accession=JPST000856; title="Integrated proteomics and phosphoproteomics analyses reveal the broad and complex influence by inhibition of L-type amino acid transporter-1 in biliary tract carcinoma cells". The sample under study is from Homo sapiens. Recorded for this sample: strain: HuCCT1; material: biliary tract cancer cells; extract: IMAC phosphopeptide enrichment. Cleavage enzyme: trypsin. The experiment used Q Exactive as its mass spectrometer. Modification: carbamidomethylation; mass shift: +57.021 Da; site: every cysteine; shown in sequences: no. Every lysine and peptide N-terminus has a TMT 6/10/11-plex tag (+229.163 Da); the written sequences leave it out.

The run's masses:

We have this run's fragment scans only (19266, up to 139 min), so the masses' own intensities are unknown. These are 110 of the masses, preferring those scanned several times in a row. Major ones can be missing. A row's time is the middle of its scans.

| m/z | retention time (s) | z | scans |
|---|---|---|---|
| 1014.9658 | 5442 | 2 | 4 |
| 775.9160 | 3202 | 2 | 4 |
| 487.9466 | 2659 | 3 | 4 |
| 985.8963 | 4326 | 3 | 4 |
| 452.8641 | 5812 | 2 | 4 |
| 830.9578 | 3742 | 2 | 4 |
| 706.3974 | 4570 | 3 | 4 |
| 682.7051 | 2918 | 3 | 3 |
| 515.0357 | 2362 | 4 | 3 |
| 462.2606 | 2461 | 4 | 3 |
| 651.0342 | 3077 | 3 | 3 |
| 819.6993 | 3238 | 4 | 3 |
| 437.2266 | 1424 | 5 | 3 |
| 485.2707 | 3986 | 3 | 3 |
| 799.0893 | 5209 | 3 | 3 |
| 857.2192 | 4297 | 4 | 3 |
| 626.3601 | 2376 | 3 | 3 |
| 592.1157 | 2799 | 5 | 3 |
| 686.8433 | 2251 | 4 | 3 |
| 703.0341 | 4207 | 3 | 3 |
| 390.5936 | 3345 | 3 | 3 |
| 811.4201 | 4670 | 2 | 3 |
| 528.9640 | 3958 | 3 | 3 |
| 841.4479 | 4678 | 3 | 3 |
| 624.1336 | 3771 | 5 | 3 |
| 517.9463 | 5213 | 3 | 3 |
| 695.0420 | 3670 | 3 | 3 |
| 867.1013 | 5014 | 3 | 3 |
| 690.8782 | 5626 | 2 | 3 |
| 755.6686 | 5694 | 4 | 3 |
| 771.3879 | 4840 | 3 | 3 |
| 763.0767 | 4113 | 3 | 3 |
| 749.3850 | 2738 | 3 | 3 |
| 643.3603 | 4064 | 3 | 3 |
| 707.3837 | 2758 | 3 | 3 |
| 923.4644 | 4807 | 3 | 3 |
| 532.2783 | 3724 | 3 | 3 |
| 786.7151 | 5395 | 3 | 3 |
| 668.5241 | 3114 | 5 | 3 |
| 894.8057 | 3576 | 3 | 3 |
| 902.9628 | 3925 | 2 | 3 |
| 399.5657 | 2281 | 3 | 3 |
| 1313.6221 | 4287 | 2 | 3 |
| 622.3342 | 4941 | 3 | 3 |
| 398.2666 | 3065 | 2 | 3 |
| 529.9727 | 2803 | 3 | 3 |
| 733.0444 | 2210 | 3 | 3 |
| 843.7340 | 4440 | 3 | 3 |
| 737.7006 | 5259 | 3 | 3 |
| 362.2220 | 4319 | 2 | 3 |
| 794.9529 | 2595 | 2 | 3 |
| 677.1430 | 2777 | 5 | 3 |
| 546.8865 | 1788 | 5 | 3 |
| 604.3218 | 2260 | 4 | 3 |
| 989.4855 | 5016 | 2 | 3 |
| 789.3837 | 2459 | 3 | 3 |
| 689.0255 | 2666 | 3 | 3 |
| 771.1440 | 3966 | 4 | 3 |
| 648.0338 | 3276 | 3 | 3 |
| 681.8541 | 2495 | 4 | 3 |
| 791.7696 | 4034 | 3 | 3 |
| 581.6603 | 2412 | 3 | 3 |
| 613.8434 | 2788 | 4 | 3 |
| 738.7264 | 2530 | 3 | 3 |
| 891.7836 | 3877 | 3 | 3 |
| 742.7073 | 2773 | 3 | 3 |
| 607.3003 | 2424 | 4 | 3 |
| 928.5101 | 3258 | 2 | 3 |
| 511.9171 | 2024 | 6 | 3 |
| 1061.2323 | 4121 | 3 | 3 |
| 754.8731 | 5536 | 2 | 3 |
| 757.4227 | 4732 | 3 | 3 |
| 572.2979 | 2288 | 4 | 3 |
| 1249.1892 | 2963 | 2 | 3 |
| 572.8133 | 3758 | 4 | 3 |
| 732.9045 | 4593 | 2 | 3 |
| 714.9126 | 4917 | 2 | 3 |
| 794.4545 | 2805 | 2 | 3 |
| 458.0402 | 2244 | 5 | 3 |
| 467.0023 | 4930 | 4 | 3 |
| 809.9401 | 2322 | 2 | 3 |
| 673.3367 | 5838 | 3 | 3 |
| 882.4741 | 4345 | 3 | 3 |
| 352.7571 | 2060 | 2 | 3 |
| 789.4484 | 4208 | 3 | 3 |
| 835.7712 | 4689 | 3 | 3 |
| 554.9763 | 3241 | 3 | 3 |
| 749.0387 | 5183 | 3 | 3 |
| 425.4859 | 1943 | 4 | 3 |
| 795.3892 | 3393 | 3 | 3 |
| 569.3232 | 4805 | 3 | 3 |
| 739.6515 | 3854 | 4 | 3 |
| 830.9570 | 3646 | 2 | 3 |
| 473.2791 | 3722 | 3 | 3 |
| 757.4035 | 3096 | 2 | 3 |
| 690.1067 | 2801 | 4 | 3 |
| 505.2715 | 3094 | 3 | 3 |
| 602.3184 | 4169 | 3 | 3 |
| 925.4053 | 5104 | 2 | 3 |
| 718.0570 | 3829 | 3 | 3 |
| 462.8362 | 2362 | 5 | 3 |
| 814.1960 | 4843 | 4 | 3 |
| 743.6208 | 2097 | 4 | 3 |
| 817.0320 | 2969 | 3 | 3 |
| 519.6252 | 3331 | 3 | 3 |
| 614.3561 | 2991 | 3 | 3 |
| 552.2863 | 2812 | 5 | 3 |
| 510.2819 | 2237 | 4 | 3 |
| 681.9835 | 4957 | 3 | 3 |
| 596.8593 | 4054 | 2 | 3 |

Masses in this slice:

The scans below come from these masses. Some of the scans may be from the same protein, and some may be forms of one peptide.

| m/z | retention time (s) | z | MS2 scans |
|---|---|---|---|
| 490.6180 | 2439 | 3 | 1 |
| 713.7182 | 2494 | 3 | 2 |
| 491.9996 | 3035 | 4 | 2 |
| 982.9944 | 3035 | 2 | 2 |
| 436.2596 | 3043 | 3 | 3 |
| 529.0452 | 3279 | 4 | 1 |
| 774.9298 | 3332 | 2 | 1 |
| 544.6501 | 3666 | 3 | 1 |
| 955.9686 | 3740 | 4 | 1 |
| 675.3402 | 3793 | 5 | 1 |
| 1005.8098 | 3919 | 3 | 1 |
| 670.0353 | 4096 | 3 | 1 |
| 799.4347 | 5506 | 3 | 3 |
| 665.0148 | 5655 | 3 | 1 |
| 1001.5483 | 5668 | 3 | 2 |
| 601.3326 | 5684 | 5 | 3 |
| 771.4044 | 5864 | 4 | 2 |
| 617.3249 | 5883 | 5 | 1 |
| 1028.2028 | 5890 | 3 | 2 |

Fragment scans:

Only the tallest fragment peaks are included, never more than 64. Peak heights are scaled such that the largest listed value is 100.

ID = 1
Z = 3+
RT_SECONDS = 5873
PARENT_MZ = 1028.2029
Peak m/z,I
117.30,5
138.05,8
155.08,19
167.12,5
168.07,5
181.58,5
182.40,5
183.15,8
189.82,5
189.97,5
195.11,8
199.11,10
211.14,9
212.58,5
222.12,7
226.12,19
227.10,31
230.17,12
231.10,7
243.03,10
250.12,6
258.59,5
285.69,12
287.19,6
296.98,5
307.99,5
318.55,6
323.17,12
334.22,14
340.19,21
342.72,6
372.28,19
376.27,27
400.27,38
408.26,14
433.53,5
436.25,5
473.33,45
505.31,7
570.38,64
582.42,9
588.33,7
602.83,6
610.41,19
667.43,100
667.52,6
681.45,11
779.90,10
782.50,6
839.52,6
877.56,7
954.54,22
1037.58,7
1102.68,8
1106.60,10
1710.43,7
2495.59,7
Best match: GIPLATGDT(ph)S(ph)PEPELLPGAPLPPPK [99%]
Peaks accounted for: y1 at 376.27; y2 at 473.33; y3 at 570.38; y3++ at 285.69; y4 at 667.43; y4++ at 334.22; y6 at 877.56; y9 at 1102.68; b1 at 287.19; b2 at 400.27; b4 at 610.41; b5 at 681.45; b6 at 782.50; b7 at 839.52; b8 at 954.54; b9-H3PO4 at 1037.58; a2 at 372.28; a4 at 582.42; internal-PG at 155.08; internal-PP-CO at 167.12; internal-IP-CO at 183.15; internal-PP at 195.11; internal-PE-CO at 199.11; internal-IP at 211.14; internal-PGA at 226.12; internal-PE at 227.10; internal-PGAP at 323.17; internal-PEL at 340.19; internal-PGAPL at 436.25; tag ion at 230.17

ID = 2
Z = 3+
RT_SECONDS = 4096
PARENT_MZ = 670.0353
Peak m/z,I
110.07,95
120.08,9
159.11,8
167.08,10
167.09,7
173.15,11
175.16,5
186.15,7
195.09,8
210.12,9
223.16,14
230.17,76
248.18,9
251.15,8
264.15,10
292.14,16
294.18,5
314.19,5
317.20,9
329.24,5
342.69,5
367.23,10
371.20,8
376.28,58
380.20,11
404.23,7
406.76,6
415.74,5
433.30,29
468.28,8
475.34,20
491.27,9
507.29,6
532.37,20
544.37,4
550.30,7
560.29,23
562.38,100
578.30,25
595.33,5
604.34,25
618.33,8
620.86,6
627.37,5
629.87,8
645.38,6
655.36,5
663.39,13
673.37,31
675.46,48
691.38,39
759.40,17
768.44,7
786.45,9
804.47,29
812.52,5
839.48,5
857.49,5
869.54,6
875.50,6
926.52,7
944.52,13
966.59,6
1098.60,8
Best match: SSSSLLAS(ph)PGHISVK [99%]
Peaks accounted for: y1 at 376.28; y2 at 475.34; y3 at 562.38; y4 at 675.46; y5 at 812.52; y5++ at 406.76; y6 at 869.54; y7 at 966.59; b1 at 317.20; b2 at 404.23; b3 at 491.27; b4 at 578.30; b5 at 691.38; b6 at 804.47; b7 at 875.50; y3-H2O at 544.37; b4-H2O at 560.29; b5-H2O at 673.37; b6-H2O at 786.45; b7-H2O at 857.49; b8-H3PO4 at 944.52; b10-H3PO4 at 1098.60; b11-H3PO4++ at 618.33; a4 at 550.30; a5 at 663.39; internal-GH-CO at 167.09; internal-GH at 195.09; internal-HI-CO at 223.16; internal-HI at 251.15; internal-PGH at 292.14; imm(H) at 110.07; tag ion at 230.17

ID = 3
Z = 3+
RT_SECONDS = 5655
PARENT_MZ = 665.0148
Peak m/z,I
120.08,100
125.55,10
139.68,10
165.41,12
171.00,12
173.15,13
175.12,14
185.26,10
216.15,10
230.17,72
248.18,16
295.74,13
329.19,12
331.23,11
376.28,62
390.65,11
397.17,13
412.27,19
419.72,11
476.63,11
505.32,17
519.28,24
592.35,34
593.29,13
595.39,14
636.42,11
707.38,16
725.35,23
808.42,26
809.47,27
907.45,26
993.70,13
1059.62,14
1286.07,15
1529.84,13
Best match: S(ph)LTNLSFLTDSEK [98%]
Peaks accounted for: y1 at 376.28; y2 at 505.32; y3 at 592.35; y4 at 707.38; y5 at 808.42; b1 at 397.17; b4 at 725.35; b2-H3PO4 at 412.27; b3-H2O at 593.29; b6-H2O at 907.45; imm(F) at 120.08; tag ion at 230.17

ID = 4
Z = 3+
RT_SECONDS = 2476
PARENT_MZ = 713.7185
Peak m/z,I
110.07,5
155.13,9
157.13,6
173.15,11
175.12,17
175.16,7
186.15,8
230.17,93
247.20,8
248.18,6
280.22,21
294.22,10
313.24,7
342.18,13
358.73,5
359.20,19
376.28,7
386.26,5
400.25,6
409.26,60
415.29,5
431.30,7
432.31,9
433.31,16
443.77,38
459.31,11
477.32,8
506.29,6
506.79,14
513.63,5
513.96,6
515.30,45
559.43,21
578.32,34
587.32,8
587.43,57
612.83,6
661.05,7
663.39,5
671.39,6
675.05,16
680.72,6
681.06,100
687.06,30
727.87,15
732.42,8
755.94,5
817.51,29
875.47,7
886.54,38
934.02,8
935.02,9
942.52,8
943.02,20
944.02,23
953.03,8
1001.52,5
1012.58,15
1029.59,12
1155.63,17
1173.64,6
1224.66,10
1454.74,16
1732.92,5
Best match: KPSDGS(ph)PDTKPSR [99%]
Peaks accounted for: y1 at 175.12; y3 at 359.20; y4++ at 358.73; y5 at 817.51; y5++ at 409.26; y7 at 1029.59; y7++ at 515.30; b1 at 587.43; b1++ at 294.22; b3++ at 386.26; b4 at 886.54; b4++ at 443.77; y3-NH3 at 342.18; y5-H2O++ at 400.25; y7-H2O++ at 506.29; y9-H3PO4 at 1155.63; y9-H3PO4++ at 578.32; y12-H3PO4 at 1454.74; y12-H3PO4++ at 727.87; b6-H3PO4 at 1012.58; b6-H3PO4++ at 506.79; b8-H3PO4 at 1224.66; b8-H3PO4++ at 612.83; a1 at 559.43; parent-H3PO4+++ at 681.06; internal-TK at 459.31; internal-PDTK at 671.39; tag ion at 230.17

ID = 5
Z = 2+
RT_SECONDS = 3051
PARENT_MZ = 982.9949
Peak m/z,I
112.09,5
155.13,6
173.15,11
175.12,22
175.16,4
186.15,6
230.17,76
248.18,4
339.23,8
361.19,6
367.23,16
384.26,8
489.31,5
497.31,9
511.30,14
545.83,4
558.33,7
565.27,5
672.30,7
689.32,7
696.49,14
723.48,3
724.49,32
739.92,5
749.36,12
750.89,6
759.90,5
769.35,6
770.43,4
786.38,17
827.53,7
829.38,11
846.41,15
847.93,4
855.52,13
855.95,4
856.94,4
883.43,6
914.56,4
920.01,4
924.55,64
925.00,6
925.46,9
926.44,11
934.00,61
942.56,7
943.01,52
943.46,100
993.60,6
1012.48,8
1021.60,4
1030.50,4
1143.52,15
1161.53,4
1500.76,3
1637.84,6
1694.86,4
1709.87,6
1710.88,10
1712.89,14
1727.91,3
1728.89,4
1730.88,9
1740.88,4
Best match: HKMS(ph)PPPSGFGER [99%]
Peaks accounted for: y1 at 175.12; y3 at 361.19; y5 at 565.27; y7 at 749.36; y8 at 846.41; y9 at 943.46; b1 at 367.23; b2 at 724.49; b3 at 855.52; y8-NH3 at 829.38; y9-H2O at 925.46; y9-NH3 at 926.44; y10-H3PO4 at 1012.48; y11-H3PO4 at 1143.52; y12-H3PO4++ at 750.89; b4-H3PO4 at 924.55; b5-H3PO4 at 1021.60; a1 at 339.23; a2 at 696.49; a3 at 827.53; parent-H3PO4++ at 934.00; internal-KM at 489.31; imm(R-NH3) at 112.09; tag ion at 230.17

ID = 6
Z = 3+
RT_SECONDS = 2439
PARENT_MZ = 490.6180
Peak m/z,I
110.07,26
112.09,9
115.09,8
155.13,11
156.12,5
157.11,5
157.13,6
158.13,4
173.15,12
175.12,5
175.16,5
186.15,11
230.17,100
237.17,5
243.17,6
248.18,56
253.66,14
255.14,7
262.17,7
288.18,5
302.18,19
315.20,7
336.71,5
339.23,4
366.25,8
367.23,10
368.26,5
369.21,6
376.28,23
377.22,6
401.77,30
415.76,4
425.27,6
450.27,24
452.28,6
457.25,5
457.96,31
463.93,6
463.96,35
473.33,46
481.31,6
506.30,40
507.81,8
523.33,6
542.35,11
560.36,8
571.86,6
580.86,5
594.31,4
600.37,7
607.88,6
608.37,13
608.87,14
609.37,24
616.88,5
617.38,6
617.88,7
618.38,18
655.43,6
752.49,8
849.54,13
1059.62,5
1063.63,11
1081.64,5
Best match: HRPPLS(ph)PK [99%]
Peaks accounted for: y1 at 376.28; y2 at 473.33; y2++ at 237.17; b1 at 367.23; b2 at 523.33; b2++ at 262.17; b5++ at 415.76; y3-H3PO4 at 542.35; y4-H3PO4 at 655.43; y5-H3PO4 at 752.49; y6-H3PO4 at 849.54; y6-H3PO4++ at 425.27; b2-NH3 at 506.30; b2-NH3++ at 253.66; b3-NH3++ at 302.18; b6-H3PO4++ at 450.27; a1 at 339.23; parent-H3PO4+++ at 457.96; imm(H) at 110.07; imm(R-NH3) at 112.09; tag ion at 230.17

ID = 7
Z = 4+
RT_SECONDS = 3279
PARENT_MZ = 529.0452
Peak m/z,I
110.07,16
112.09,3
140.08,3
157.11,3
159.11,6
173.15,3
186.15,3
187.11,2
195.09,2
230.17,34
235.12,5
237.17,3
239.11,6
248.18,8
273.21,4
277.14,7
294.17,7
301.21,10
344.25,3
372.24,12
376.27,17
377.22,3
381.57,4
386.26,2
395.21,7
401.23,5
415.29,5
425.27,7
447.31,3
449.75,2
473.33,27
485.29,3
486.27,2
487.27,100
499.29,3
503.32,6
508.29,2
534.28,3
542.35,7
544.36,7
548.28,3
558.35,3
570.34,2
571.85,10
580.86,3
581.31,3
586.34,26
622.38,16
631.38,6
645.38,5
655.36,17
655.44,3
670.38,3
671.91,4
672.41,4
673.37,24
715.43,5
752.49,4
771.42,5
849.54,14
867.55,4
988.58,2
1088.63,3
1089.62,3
Against scan 6, this peptide measures about 643.32 Da heavier. Shared peaks include that scan's y1, y2 and y2++.
Best match: AADVSVTHRPPLS(ph)PK [99%]
Peaks accounted for: y1 at 376.27; y2 at 473.33; y2++ at 237.17; y13+++ at 581.31; b1 at 301.21; b2 at 372.24; b3 at 487.27; b4 at 586.34; b5 at 673.37; y3-H3PO4 at 542.35; y4-H3PO4 at 655.44; y5-H3PO4 at 752.49; y6-H3PO4 at 849.54; y6-H3PO4++ at 425.27; y7-H3PO4++ at 503.32; y8-H3PO4++ at 571.85; y9-H3PO4++ at 622.38; y10-H3PO4++ at 671.91; y11-H3PO4++ at 715.43; b5-H2O at 655.36; a1 at 273.21; a2 at 344.25; a4 at 558.35; a5 at 645.38; internal-VS-CO at 159.11; internal-VS at 187.11; internal-TH at 239.11; internal-HR at 294.17; internal-THR at 395.21; imm(H) at 110.07; imm(R-NH3) at 112.09; tag ion at 230.17; y10-H3PO4++ iso1 at 672.41

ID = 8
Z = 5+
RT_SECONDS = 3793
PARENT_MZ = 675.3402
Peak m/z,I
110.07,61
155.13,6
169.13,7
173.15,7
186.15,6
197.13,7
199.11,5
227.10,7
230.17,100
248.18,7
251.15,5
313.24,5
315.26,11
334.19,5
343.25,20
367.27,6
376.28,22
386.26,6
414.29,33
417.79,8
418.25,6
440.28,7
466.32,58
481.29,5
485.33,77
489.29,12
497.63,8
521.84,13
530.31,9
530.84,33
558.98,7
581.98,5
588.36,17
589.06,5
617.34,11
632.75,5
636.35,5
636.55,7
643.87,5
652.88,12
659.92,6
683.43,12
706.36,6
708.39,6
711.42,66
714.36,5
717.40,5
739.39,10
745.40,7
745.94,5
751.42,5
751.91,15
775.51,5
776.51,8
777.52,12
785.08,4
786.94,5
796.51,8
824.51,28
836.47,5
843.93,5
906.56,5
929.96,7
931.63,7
Best match: IAAPELHKGDS(ph)DS(ph)EEDEPTKK [99%]
Peaks accounted for: y1 at 376.28; y2++ at 367.27; y3++ at 417.79; y4 at 931.63; y4++ at 466.32; y5++ at 530.84; y6++ at 588.36; y7++ at 652.88; y8++ at 717.40; b1 at 343.25; b2 at 414.29; b3 at 485.33; b5 at 711.42; b6 at 824.51; b7++ at 481.29; b8++ at 659.92; b8+++ at 440.28; b10++ at 745.94; b10+++ at 497.63; y5-H2O++ at 521.84; y7-H2O++ at 643.87; y8-H2O++ at 708.39; y9-H3PO4++ at 751.91; a1 at 315.26; a5 at 683.43; a6 at 796.51; internal-PT at 199.11; internal-PE at 227.10; internal-LH at 251.15; internal-KGD at 530.31; imm(H) at 110.07; tag ion at 230.17

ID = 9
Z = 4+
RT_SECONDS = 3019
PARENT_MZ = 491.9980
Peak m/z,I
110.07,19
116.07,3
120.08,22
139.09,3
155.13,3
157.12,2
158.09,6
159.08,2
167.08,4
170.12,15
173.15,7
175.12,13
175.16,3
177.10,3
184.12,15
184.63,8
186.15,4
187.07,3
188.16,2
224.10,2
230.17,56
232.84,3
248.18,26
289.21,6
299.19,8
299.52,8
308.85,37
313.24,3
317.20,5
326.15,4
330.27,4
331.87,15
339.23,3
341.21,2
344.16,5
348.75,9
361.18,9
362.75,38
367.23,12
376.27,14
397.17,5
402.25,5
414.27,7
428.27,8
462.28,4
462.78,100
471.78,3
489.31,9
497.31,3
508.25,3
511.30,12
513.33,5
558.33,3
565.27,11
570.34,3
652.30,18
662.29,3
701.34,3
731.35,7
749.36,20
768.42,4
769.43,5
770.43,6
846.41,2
Same neutral mass as scan 5, at another charge. Shared peaks include that scan's b1, y1, y3, y5, y7 and y8.
Best match: HKMS(ph)PPPSGFGER [90%]
Peaks accounted for: y1 at 175.12; y3 at 361.18; y4 at 508.25; y5 at 565.27; y6 at 652.30; y7 at 749.36; y8 at 846.41; b1 at 367.23; b1++ at 184.12; b2++ at 362.75; b3++ at 428.27; y1-NH3 at 158.09; y3-NH3 at 344.16; y7-H2O at 731.35; b4-H3PO4++ at 462.78; b5-H3PO4++ at 511.30; a1 at 339.23; internal-GE-CO at 159.08; internal-GE at 187.07; internal-KM at 489.31; imm(H) at 110.07; imm(F) at 120.08; tag ion at 230.17

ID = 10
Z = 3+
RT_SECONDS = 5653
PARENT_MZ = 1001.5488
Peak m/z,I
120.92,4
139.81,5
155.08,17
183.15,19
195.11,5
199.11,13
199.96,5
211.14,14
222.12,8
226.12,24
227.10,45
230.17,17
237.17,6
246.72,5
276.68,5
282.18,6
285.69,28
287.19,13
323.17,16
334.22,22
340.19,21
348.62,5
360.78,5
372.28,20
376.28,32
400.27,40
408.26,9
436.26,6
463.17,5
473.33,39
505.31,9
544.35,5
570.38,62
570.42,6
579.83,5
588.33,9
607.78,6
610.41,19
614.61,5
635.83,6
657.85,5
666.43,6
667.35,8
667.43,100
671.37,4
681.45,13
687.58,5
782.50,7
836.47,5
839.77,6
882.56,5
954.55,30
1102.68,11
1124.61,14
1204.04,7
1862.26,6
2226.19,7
Relative to scan 1, this peptide measures about 79.96 Da lighter. Shared peaks include that scan's b8, y1, y2, y3, y3++, y4, y4++ and y9.
Best match: GIPLATGDTS(ph)PEPELLPGAPLPPPK [75%] or GIPLATGDT(ph)SPEPELLPGAPLPPPK [20%]
These differ only in where the modification sits.
Fragments explained for the first candidate: y1 at 376.28; y2 at 473.33; y2++ at 237.17; y3 at 570.38; y3++ at 285.69; y4 at 667.43; y4++ at 334.22; y9 at 1102.68; b1 at 287.19; b2 at 400.27; b4 at 610.41; b5 at 681.45; b6 at 782.50; b8 at 954.55; b10-H3PO4 at 1124.61; a2 at 372.28; internal-PG at 155.08; internal-IP-CO at 183.15; internal-PP at 195.11; internal-PE-CO at 199.11; internal-IP at 211.14; internal-PGA at 226.12; internal-PE at 227.10; internal-PLA at 282.18; internal-PGAP at 323.17; internal-PEL at 340.19; internal-PGAPL at 436.26; tag ion at 230.17

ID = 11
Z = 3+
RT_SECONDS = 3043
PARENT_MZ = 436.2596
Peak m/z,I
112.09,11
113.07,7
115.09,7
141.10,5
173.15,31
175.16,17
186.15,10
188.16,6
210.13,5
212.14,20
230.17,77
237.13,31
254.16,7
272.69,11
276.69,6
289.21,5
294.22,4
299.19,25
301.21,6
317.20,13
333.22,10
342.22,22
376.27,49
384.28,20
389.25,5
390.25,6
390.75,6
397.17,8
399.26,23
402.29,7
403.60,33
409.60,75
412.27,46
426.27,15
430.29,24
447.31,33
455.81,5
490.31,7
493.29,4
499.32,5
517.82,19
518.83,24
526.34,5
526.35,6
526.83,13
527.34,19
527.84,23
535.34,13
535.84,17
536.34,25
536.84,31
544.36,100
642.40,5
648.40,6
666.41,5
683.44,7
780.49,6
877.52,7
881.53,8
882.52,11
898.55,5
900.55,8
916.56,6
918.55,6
Best match: S(ph)LPRPAK [99%]
Peaks accounted for: y1 at 376.27; y2 at 447.31; y3 at 544.36; y3++ at 272.69; y5++ at 399.26; y6++ at 455.81; b1 at 397.17; y2-NH3 at 430.29; y3-H2O at 526.35; y3-NH3 at 527.34; y4-NH3 at 683.44; y4-NH3++ at 342.22; y5-NH3 at 780.49; y5-NH3++ at 390.75; b2-H3PO4 at 412.27; b4-H3PO4++ at 333.22; parent-H3PO4+++ at 403.60; imm(R-NH3) at 112.09; tag ion at 230.17

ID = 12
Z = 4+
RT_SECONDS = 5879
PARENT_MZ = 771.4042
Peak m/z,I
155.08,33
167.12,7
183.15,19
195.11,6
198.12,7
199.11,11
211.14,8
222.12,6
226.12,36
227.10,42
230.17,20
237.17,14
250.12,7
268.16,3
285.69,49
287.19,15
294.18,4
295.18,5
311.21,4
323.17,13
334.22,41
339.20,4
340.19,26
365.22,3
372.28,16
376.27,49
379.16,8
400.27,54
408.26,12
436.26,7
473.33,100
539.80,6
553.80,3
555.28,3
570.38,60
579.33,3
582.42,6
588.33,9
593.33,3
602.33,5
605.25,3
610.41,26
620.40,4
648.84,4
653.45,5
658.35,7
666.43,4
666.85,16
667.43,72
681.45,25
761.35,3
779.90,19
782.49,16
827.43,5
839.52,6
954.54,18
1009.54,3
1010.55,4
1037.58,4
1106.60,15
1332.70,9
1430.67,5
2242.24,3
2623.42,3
The same neutral mass as scan 1, in a different charge state and at about the same time. Shared peaks include that scan's b7, b8, y1, y2, y3, y3++, y4 and y4++.
Best match: GIPLATGDT(ph)S(ph)PEPELLPGAPLPPPK [99%]
Peaks accounted for: y1 at 376.27; y2 at 473.33; y2++ at 237.17; y3 at 570.38; y3++ at 285.69; y4 at 667.43; y4++ at 334.22; b1 at 287.19; b2 at 400.27; b4 at 610.41; b5 at 681.45; b6 at 782.49; b7 at 839.52; b8 at 954.54; b9-H3PO4 at 1037.58; b12-H3PO4 at 1430.67; a2 at 372.28; a4 at 582.42; a5 at 653.45; internal-PG at 155.08; internal-PP-CO at 167.12; internal-IP-CO at 183.15; internal-PP at 195.11; internal-PE-CO at 199.11; internal-IP at 211.14; internal-PGA at 226.12; internal-PE at 227.10; internal-LPG at 268.16; internal-PGAP at 323.17; internal-LPGA at 339.20; internal-PEL at 340.19; internal-PGAPL at 436.26; internal-PLATGD at 555.28; tag ion at 230.17

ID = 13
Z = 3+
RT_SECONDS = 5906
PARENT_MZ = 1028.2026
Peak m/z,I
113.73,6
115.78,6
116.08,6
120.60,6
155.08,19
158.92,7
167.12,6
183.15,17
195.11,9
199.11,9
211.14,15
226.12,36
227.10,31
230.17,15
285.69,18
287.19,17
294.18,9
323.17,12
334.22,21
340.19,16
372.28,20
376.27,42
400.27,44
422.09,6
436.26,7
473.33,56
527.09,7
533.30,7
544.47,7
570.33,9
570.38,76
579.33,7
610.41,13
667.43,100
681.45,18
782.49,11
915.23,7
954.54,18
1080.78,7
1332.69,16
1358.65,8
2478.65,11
The same precursor as scan 1. Shared peaks include scan 1's b6, b8, y1, y2, y3, y3++, y4 and y4++.
Best match: GIPLATGDT(ph)S(ph)PEPELLPGAPLPPPK [90%]
Peaks accounted for: y1 at 376.27; y2 at 473.33; y3 at 570.38; y3++ at 285.69; y4 at 667.43; y4++ at 334.22; b1 at 287.19; b2 at 400.27; b4 at 610.41; b5 at 681.45; b6 at 782.49; b8 at 954.54; a2 at 372.28; internal-PG at 155.08; internal-PP-CO at 167.12; internal-IP-CO at 183.15; internal-PP at 195.11; internal-PE-CO at 199.11; internal-IP at 211.14; internal-PGA at 226.12; internal-PE at 227.10; internal-PGAP at 323.17; internal-PEL at 340.19; internal-PGAPL at 436.26; internal-PGAPLP at 533.30; tag ion at 230.17

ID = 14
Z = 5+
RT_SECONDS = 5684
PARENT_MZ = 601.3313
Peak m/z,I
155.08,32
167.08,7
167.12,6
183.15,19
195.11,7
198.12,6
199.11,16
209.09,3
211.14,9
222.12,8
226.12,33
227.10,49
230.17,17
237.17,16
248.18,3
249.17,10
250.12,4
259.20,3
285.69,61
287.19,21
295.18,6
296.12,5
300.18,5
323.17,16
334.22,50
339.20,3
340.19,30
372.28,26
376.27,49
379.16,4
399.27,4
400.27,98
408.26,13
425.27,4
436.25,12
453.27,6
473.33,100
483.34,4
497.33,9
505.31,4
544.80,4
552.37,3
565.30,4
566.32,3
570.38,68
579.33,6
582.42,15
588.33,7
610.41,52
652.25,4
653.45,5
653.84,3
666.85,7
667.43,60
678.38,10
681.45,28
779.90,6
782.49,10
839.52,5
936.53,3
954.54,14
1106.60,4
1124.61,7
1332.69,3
Compared with scan 13, the neutral mass is about 79.97 Da lighter. Shared peaks include scan 13's b6, b8, y1, y2, y3, y3++, y4 and y4++.
Best match: GIPLATGDTS(ph)PEPELLPGAPLPPPK [80%] or GIPLATGDT(ph)SPEPELLPGAPLPPPK [20%]
These differ only in where the modification sits.
Fragments explained for the first candidate: y1 at 376.27; y2 at 473.33; y2++ at 237.17; y3 at 570.38; y3++ at 285.69; y4 at 667.43; y4++ at 334.22; b1 at 287.19; b2 at 400.27; b3 at 497.33; b4 at 610.41; b5 at 681.45; b6 at 782.49; b7 at 839.52; b8 at 954.54; y3-H2O at 552.37; b8-H2O at 936.53; b10-H3PO4 at 1124.61; a1 at 259.20; a2 at 372.28; a4 at 582.42; a5 at 653.45; internal-PG at 155.08; internal-PP-CO at 167.12; internal-IP-CO at 183.15; internal-PP at 195.11; internal-PE-CO at 199.11; internal-PE-H2O at 209.09; internal-IP at 211.14; internal-PGA at 226.12; internal-PE at 227.10; internal-PGAP at 323.17; internal-LPGA at 339.20; internal-PEL at 340.19; internal-PGAPL at 436.25; internal-PELL at 453.27; tag ion at 230.17

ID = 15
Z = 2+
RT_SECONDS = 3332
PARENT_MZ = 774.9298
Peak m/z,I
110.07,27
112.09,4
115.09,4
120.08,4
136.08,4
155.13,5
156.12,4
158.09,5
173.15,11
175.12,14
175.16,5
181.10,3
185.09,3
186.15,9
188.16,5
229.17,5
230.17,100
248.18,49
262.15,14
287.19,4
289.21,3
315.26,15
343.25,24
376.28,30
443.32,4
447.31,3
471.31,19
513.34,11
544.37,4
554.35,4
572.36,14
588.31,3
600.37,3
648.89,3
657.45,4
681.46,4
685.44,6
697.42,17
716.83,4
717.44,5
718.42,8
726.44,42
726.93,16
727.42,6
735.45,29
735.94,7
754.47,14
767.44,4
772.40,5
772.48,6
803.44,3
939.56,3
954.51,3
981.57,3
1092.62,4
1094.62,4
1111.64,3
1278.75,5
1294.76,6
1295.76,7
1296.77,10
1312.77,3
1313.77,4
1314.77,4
Best match: LQTLS(ph)PSHK [99%]
Peaks accounted for: y1 at 376.28; y2 at 513.34; y3 at 600.37; y4 at 697.42; b1 at 343.25; b2 at 471.31; b3 at 572.36; b4 at 685.44; b3-H2O at 554.35; b5-H3PO4 at 754.47; a1 at 315.26; a2 at 443.32; a3 at 544.37; a4 at 657.45; imm(H) at 110.07; tag ion at 230.17

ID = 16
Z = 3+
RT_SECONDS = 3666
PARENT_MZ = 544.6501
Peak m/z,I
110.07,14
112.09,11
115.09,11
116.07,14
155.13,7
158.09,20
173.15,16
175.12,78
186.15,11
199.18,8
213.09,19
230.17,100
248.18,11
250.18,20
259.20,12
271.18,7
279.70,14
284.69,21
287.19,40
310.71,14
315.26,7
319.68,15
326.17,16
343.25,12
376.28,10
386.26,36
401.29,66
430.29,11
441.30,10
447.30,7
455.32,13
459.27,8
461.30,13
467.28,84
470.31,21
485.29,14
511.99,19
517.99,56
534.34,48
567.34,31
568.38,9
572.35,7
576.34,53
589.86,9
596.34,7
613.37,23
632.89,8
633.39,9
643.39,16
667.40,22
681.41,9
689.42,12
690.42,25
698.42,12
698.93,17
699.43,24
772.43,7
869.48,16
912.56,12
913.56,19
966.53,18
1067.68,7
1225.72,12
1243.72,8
Best match: GPT(ph)PKPDLLR [95%]
Peaks accounted for: y1 at 175.12; y3 at 401.29; y5 at 613.37; y7 at 1067.68; y7++ at 534.34; b1 at 287.19; y1-NH3 at 158.09; y2-NH3 at 271.18; y5-NH3 at 596.34; b3-H3PO4 at 467.28; b5-H3PO4++ at 461.30; b7-H3PO4++ at 567.34; a1 at 259.20; parent-H3PO4+++ at 511.99; internal-PDL at 326.17; internal-PKPD at 667.40; imm(R-NH3) at 112.09; tag ion at 230.17

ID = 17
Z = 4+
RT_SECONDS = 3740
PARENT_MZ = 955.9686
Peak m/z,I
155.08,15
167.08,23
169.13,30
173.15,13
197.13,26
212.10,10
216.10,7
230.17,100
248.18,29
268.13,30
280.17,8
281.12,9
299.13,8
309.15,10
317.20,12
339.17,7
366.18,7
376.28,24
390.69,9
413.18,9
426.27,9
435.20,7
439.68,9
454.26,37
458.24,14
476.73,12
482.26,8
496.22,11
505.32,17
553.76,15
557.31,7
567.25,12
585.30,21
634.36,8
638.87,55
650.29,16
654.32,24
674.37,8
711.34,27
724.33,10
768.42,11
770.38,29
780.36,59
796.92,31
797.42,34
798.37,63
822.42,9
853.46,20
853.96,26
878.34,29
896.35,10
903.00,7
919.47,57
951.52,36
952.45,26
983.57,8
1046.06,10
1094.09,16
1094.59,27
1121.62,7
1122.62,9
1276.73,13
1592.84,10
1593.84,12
Best match: SHMS(ph)GSPGPGGSNTAPSTPVIGGSDKPGMEEK [60%] or SHMSGS(ph)PGPGGSNTAPSTPVIGGSDKPGMEEK [40%]
These differ only in where the modification sits.
Fragments explained for the first candidate: y1 at 376.28; y2 at 505.32; y3 at 634.36; y5 at 822.42; y6 at 919.47; y7 at 1276.73; y7++ at 638.87; y11 at 1592.84; y11++ at 796.92; y12++ at 853.46; y13++ at 903.00; y14++ at 951.52; y17++ at 1094.09; b1 at 317.20; b2 at 454.26; b3 at 585.30; b6 at 896.35; b4-H3PO4 at 654.32; b5-H3PO4 at 711.34; b6-H3PO4 at 798.37; b6-H2O at 878.34; b6-H2O++ at 439.68; b8-H3PO4 at 952.45; b8-H3PO4++ at 476.73; b10-H3PO4++ at 553.76; a2 at 426.27; a3 at 557.31; internal-PG at 155.08; internal-PV-CO at 169.13; internal-PV at 197.13; internal-GPG at 212.10; internal-NT at 216.10; internal-GSPG at 299.13; internal-PGPG at 309.15; internal-SPGP at 339.17; internal-PGPGG at 366.18; internal-PGGSN at 413.18; internal-PSTPV at 482.26; tag ion at 230.17; y11++ iso1 at 797.42; y12++ iso1 at 853.96; y17++ iso1 at 1094.59; y11 iso1 at 1593.84

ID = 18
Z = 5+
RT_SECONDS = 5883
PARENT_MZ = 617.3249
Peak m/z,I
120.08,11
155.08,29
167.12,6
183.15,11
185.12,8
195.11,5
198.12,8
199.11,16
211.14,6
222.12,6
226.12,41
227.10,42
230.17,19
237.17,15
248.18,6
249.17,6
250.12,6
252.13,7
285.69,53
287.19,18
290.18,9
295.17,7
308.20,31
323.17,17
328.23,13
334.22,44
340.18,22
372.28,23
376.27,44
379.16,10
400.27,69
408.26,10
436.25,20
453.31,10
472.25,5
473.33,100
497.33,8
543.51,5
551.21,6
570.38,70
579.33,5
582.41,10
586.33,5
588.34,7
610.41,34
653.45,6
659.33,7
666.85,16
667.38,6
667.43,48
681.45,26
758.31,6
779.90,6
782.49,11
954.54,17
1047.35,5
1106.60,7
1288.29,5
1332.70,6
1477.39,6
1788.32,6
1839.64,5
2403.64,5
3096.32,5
The same neutral mass as scan 12, in a different charge state and at about the same time. Recurring here: scan 12's b8, y1, y2, y2++, y3, y3++, y4 and y4++.
Best match: GIPLATGDT(ph)S(ph)PEPELLPGAPLPPPK [90%]
Peaks accounted for: y1 at 376.27; y2 at 473.33; y2++ at 237.17; y3 at 570.38; y3++ at 285.69; y4 at 667.43; y4++ at 334.22; b1 at 287.19; b2 at 400.27; b3 at 497.33; b4 at 610.41; b5 at 681.45; b6 at 782.49; b8 at 954.54; a2 at 372.28; a4 at 582.41; a5 at 653.45; internal-PG at 155.08; internal-PP-CO at 167.12; internal-IP-CO at 183.15; internal-PP at 195.11; internal-PE-CO at 199.11; internal-IP at 211.14; internal-PGA at 226.12; internal-PE at 227.10; internal-PLP at 308.20; internal-PGAP at 323.17; internal-PEL at 340.18; internal-PGAPL at 436.25; tag ion at 230.17

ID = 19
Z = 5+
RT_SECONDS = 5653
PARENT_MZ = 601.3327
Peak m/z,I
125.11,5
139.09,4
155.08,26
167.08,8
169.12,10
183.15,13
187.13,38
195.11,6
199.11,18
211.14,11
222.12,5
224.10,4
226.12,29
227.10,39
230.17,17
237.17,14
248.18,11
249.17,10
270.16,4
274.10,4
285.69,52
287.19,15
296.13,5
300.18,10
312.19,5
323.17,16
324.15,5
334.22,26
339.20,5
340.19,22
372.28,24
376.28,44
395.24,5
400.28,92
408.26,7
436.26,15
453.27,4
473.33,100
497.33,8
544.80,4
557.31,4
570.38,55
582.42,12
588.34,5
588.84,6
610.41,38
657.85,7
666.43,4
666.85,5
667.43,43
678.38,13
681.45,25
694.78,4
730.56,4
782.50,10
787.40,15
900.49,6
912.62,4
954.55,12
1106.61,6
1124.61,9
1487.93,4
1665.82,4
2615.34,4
Relative to scan 13, this peptide measures about 79.96 Da lighter. Shared peaks include that scan's b6, b8, y1, y2, y3, y3++, y4 and y4++.
Best match: GIPLATGDTS(ph)PEPELLPGAPLPPPK [75%] or GIPLATGDT(ph)SPEPELLPGAPLPPPK [25%]
These differ only in where the modification sits.
Fragments explained for the first candidate: y1 at 376.28; y2 at 473.33; y2++ at 237.17; y3 at 570.38; y3++ at 285.69; y4 at 667.43; y4++ at 334.22; b1 at 287.19; b2 at 400.28; b3 at 497.33; b4 at 610.41; b5 at 681.45; b6 at 782.50; b8 at 954.55; b10-H3PO4 at 1124.61; a2 at 372.28; a4 at 582.42; internal-PG at 155.08; internal-IP-CO at 183.15; internal-PP at 195.11; internal-PE-CO at 199.11; internal-IP at 211.14; internal-PGA at 226.12; internal-PE at 227.10; internal-TGD at 274.10; internal-PGAP at 323.17; internal-PEP at 324.15; internal-LPGA at 339.20; internal-PEL at 340.19; internal-PGAPL at 436.26; internal-PELL at 453.27; tag ion at 230.17

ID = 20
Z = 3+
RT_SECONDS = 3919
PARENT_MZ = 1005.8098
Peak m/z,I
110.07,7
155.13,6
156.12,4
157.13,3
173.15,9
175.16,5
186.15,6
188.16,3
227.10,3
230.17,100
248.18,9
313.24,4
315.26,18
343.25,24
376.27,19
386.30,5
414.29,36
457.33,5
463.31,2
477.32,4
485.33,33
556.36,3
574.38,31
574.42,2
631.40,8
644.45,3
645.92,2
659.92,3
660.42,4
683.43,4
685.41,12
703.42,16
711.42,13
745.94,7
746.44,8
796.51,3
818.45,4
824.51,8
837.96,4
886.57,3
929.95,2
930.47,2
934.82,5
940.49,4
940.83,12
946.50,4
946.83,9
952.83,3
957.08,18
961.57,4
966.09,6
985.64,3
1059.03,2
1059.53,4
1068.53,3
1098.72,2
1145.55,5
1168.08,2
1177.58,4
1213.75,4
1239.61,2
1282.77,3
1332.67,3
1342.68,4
Against scan 8, the neutral mass is about 357.26 Da lighter. Shared peaks include that scan's b1, b2, b3, b5, b6, b8++, b10++ and y1. Moved by the same mass: that scan's y4 to 574.38 (y3 here).
Best match: IAAPELHKGDS(ph)DS(ph)EEDEPTK [99%]
Peaks accounted for: y1 at 376.27; y2 at 477.32; y3 at 574.38; y4 at 703.42; y5 at 818.45; b1 at 343.25; b2 at 414.29; b3 at 485.33; b5 at 711.42; b6 at 824.51; b7 at 961.57; b8++ at 659.92; b10++ at 745.94; y3-H2O at 556.36; y4-H2O at 685.41; y6-NH3 at 930.47; y8-H3PO4 at 1145.55; b12-H3PO4++ at 837.96; a1 at 315.26; a2 at 386.30; a3 at 457.33; a5 at 683.43; a6 at 796.51; internal-PE at 227.10; imm(H) at 110.07; tag ion at 230.17; b8++ iso1 at 660.42; b10++ iso1 at 746.44

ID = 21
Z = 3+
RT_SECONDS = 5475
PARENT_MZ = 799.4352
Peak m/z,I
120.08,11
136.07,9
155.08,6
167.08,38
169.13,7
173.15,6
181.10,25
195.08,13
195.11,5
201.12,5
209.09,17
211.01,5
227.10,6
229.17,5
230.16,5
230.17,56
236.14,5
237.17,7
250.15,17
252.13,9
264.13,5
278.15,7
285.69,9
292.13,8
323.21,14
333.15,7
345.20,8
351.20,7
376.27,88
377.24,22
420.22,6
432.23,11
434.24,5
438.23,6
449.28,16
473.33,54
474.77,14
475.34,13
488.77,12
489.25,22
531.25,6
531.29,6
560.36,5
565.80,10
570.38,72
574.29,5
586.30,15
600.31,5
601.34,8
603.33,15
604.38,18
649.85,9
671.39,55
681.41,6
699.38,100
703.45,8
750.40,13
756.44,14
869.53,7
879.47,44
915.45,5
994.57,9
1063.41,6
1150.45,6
Best match: DSGPLPT(ph)PPGVSLLGEPPK [98%]
Peaks accounted for: y1 at 376.27; y2 at 473.33; y2++ at 237.17; y3 at 570.38; y3++ at 285.69; y5 at 756.44; y6 at 869.53; b1 at 345.20; b2 at 432.23; b3 at 489.25; b4 at 586.30; b5 at 699.38; y4-H2O at 681.41; b7-H3PO4 at 879.47; a5 at 671.39; internal-GP at 155.08; internal-PP at 195.11; internal-SL at 201.12; internal-EP-H2O at 209.09; internal-EP at 227.10; internal-PPG at 252.13; internal-PPGV at 351.20; internal-PPGVS at 438.23; tag ion at 230.17

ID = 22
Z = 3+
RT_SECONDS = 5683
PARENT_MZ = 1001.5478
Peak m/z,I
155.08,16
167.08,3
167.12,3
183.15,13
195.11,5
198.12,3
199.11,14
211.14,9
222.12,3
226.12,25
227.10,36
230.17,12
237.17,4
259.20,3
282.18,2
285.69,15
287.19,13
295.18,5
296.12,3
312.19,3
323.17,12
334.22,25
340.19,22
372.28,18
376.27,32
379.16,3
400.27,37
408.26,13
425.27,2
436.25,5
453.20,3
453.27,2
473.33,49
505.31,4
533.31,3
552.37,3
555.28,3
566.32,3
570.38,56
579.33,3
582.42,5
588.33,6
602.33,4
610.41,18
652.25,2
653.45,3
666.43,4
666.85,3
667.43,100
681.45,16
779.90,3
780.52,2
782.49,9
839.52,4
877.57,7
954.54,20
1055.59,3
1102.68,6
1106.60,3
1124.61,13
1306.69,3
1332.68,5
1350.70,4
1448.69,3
Against scan 13, the neutral mass is about 79.96 Da lighter. Recurring here: scan 13's b6, b8, y1, y2, y3, y3++, y4 and y4++.
Best match: GIPLATGDTS(ph)PEPELLPGAPLPPPK [98%]
Peaks accounted for: y1 at 376.27; y2 at 473.33; y2++ at 237.17; y3 at 570.38; y3++ at 285.69; y4 at 667.43; y4++ at 334.22; y5 at 780.52; y6 at 877.57; y9 at 1102.68; b1 at 287.19; b2 at 400.27; b4 at 610.41; b5 at 681.45; b6 at 782.49; b7 at 839.52; b8 at 954.54; b9 at 1055.59; b12 at 1448.69; y3-H2O at 552.37; b10-H3PO4 at 1124.61; b12-H3PO4 at 1350.70; a1 at 259.20; a2 at 372.28; a4 at 582.42; a5 at 653.45; internal-PG at 155.08; internal-PP-CO at 167.12; internal-IP-CO at 183.15; internal-PP at 195.11; internal-PE-CO at 199.11; internal-IP at 211.14; internal-PGA at 226.12; internal-PE at 227.10; internal-PLA at 282.18; internal-PGAP at 323.17; internal-PEL at 340.19; internal-PGAPL at 436.25; internal-PEPE at 453.20; internal-PELL at 453.27; internal-PGAPLP at 533.31; internal-PLATGD at 555.28; tag ion at 230.17

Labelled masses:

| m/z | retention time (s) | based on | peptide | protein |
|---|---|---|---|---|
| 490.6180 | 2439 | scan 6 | HRPPLS(ph)PK | RAVER1 (or a close relative) |
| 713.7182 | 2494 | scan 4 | KPSDGS(ph)PDTKPSR | PRCC |
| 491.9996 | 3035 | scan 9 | HKMS(ph)PPPSGFGER | RAVER1 |
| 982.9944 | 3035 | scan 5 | HKMS(ph)PPPSGFGER | RAVER1 |
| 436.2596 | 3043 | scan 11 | S(ph)LPRPAK | NAV1 |
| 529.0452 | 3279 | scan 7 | AADVSVTHRPPLS(ph)PK | RAVER1 (or a close relative) |
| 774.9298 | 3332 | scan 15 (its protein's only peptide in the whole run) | LQTLS(ph)PSHK | ZC2HC1A (rests on one peptide) |
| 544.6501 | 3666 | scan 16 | GPT(ph)PKPDLLR | ICE1 |
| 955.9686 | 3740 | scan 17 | SHMS(ph)GSPGPGGSNTAPSTPVIGGSDKPGMEEK (site uncertain) | ESYT2 |
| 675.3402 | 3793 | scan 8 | IAAPELHKGDS(ph)DS(ph)EEDEPTKK | PRCC |
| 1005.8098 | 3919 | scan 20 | IAAPELHKGDS(ph)DS(ph)EEDEPTK | PRCC |
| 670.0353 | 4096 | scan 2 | SSSSLLAS(ph)PGHISVK | ESYT2 |
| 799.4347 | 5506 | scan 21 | DSGPLPT(ph)PPGVSLLGEPPK | RAVER1 |
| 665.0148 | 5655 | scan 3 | S(ph)LTNLSFLTDSEK | NAV1 |
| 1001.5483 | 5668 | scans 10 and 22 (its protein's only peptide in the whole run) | GIPLATGDTS(ph)PEPELLPGAPLPPPK | EIF3G (rests on one peptide) |
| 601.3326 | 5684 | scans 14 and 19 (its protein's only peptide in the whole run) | GIPLATGDTS(ph)PEPELLPGAPLPPPK (site uncertain) | EIF3G (rests on one peptide) |
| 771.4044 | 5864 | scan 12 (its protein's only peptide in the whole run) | GIPLATGDT(ph)S(ph)PEPELLPGAPLPPPK | EIF3G (rests on one peptide) |
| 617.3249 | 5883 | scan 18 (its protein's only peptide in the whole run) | GIPLATGDT(ph)S(ph)PEPELLPGAPLPPPK | EIF3G (rests on one peptide) |
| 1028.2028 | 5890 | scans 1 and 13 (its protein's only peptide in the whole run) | GIPLATGDT(ph)S(ph)PEPELLPGAPLPPPK | EIF3G (rests on one peptide) |

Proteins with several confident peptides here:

- Scans 2 and 17: 2 peptides of Extended synaptotagmin-2 (ESYT2, A0FGR8). These scans cover residues 688-719 and 736-750 of its 921 residues.
- Scans 3 and 11: 2 peptides of Neuron navigator 1 (NAV1, Q8NEY1). These scans cover residues 90-102 and 672-678 of its 1877 residues.
- Scans 4, 8 and 20: 3 peptides of Proline-rich protein PRCC (PRCC, Q92733). These scans cover residues 147-167 and 207-219 of its 491 residues.
- Scans 5, 6, 7, 9 and 21: 4 peptides of Isoform 2 of Ribonucleoprotein PTB-binding 1 (RAVER1, Q8IY67-2). These scans cover residues 2-16, 482-500 and 614-626 of its 739 residues. 2 of the peptides could also come from a close relative.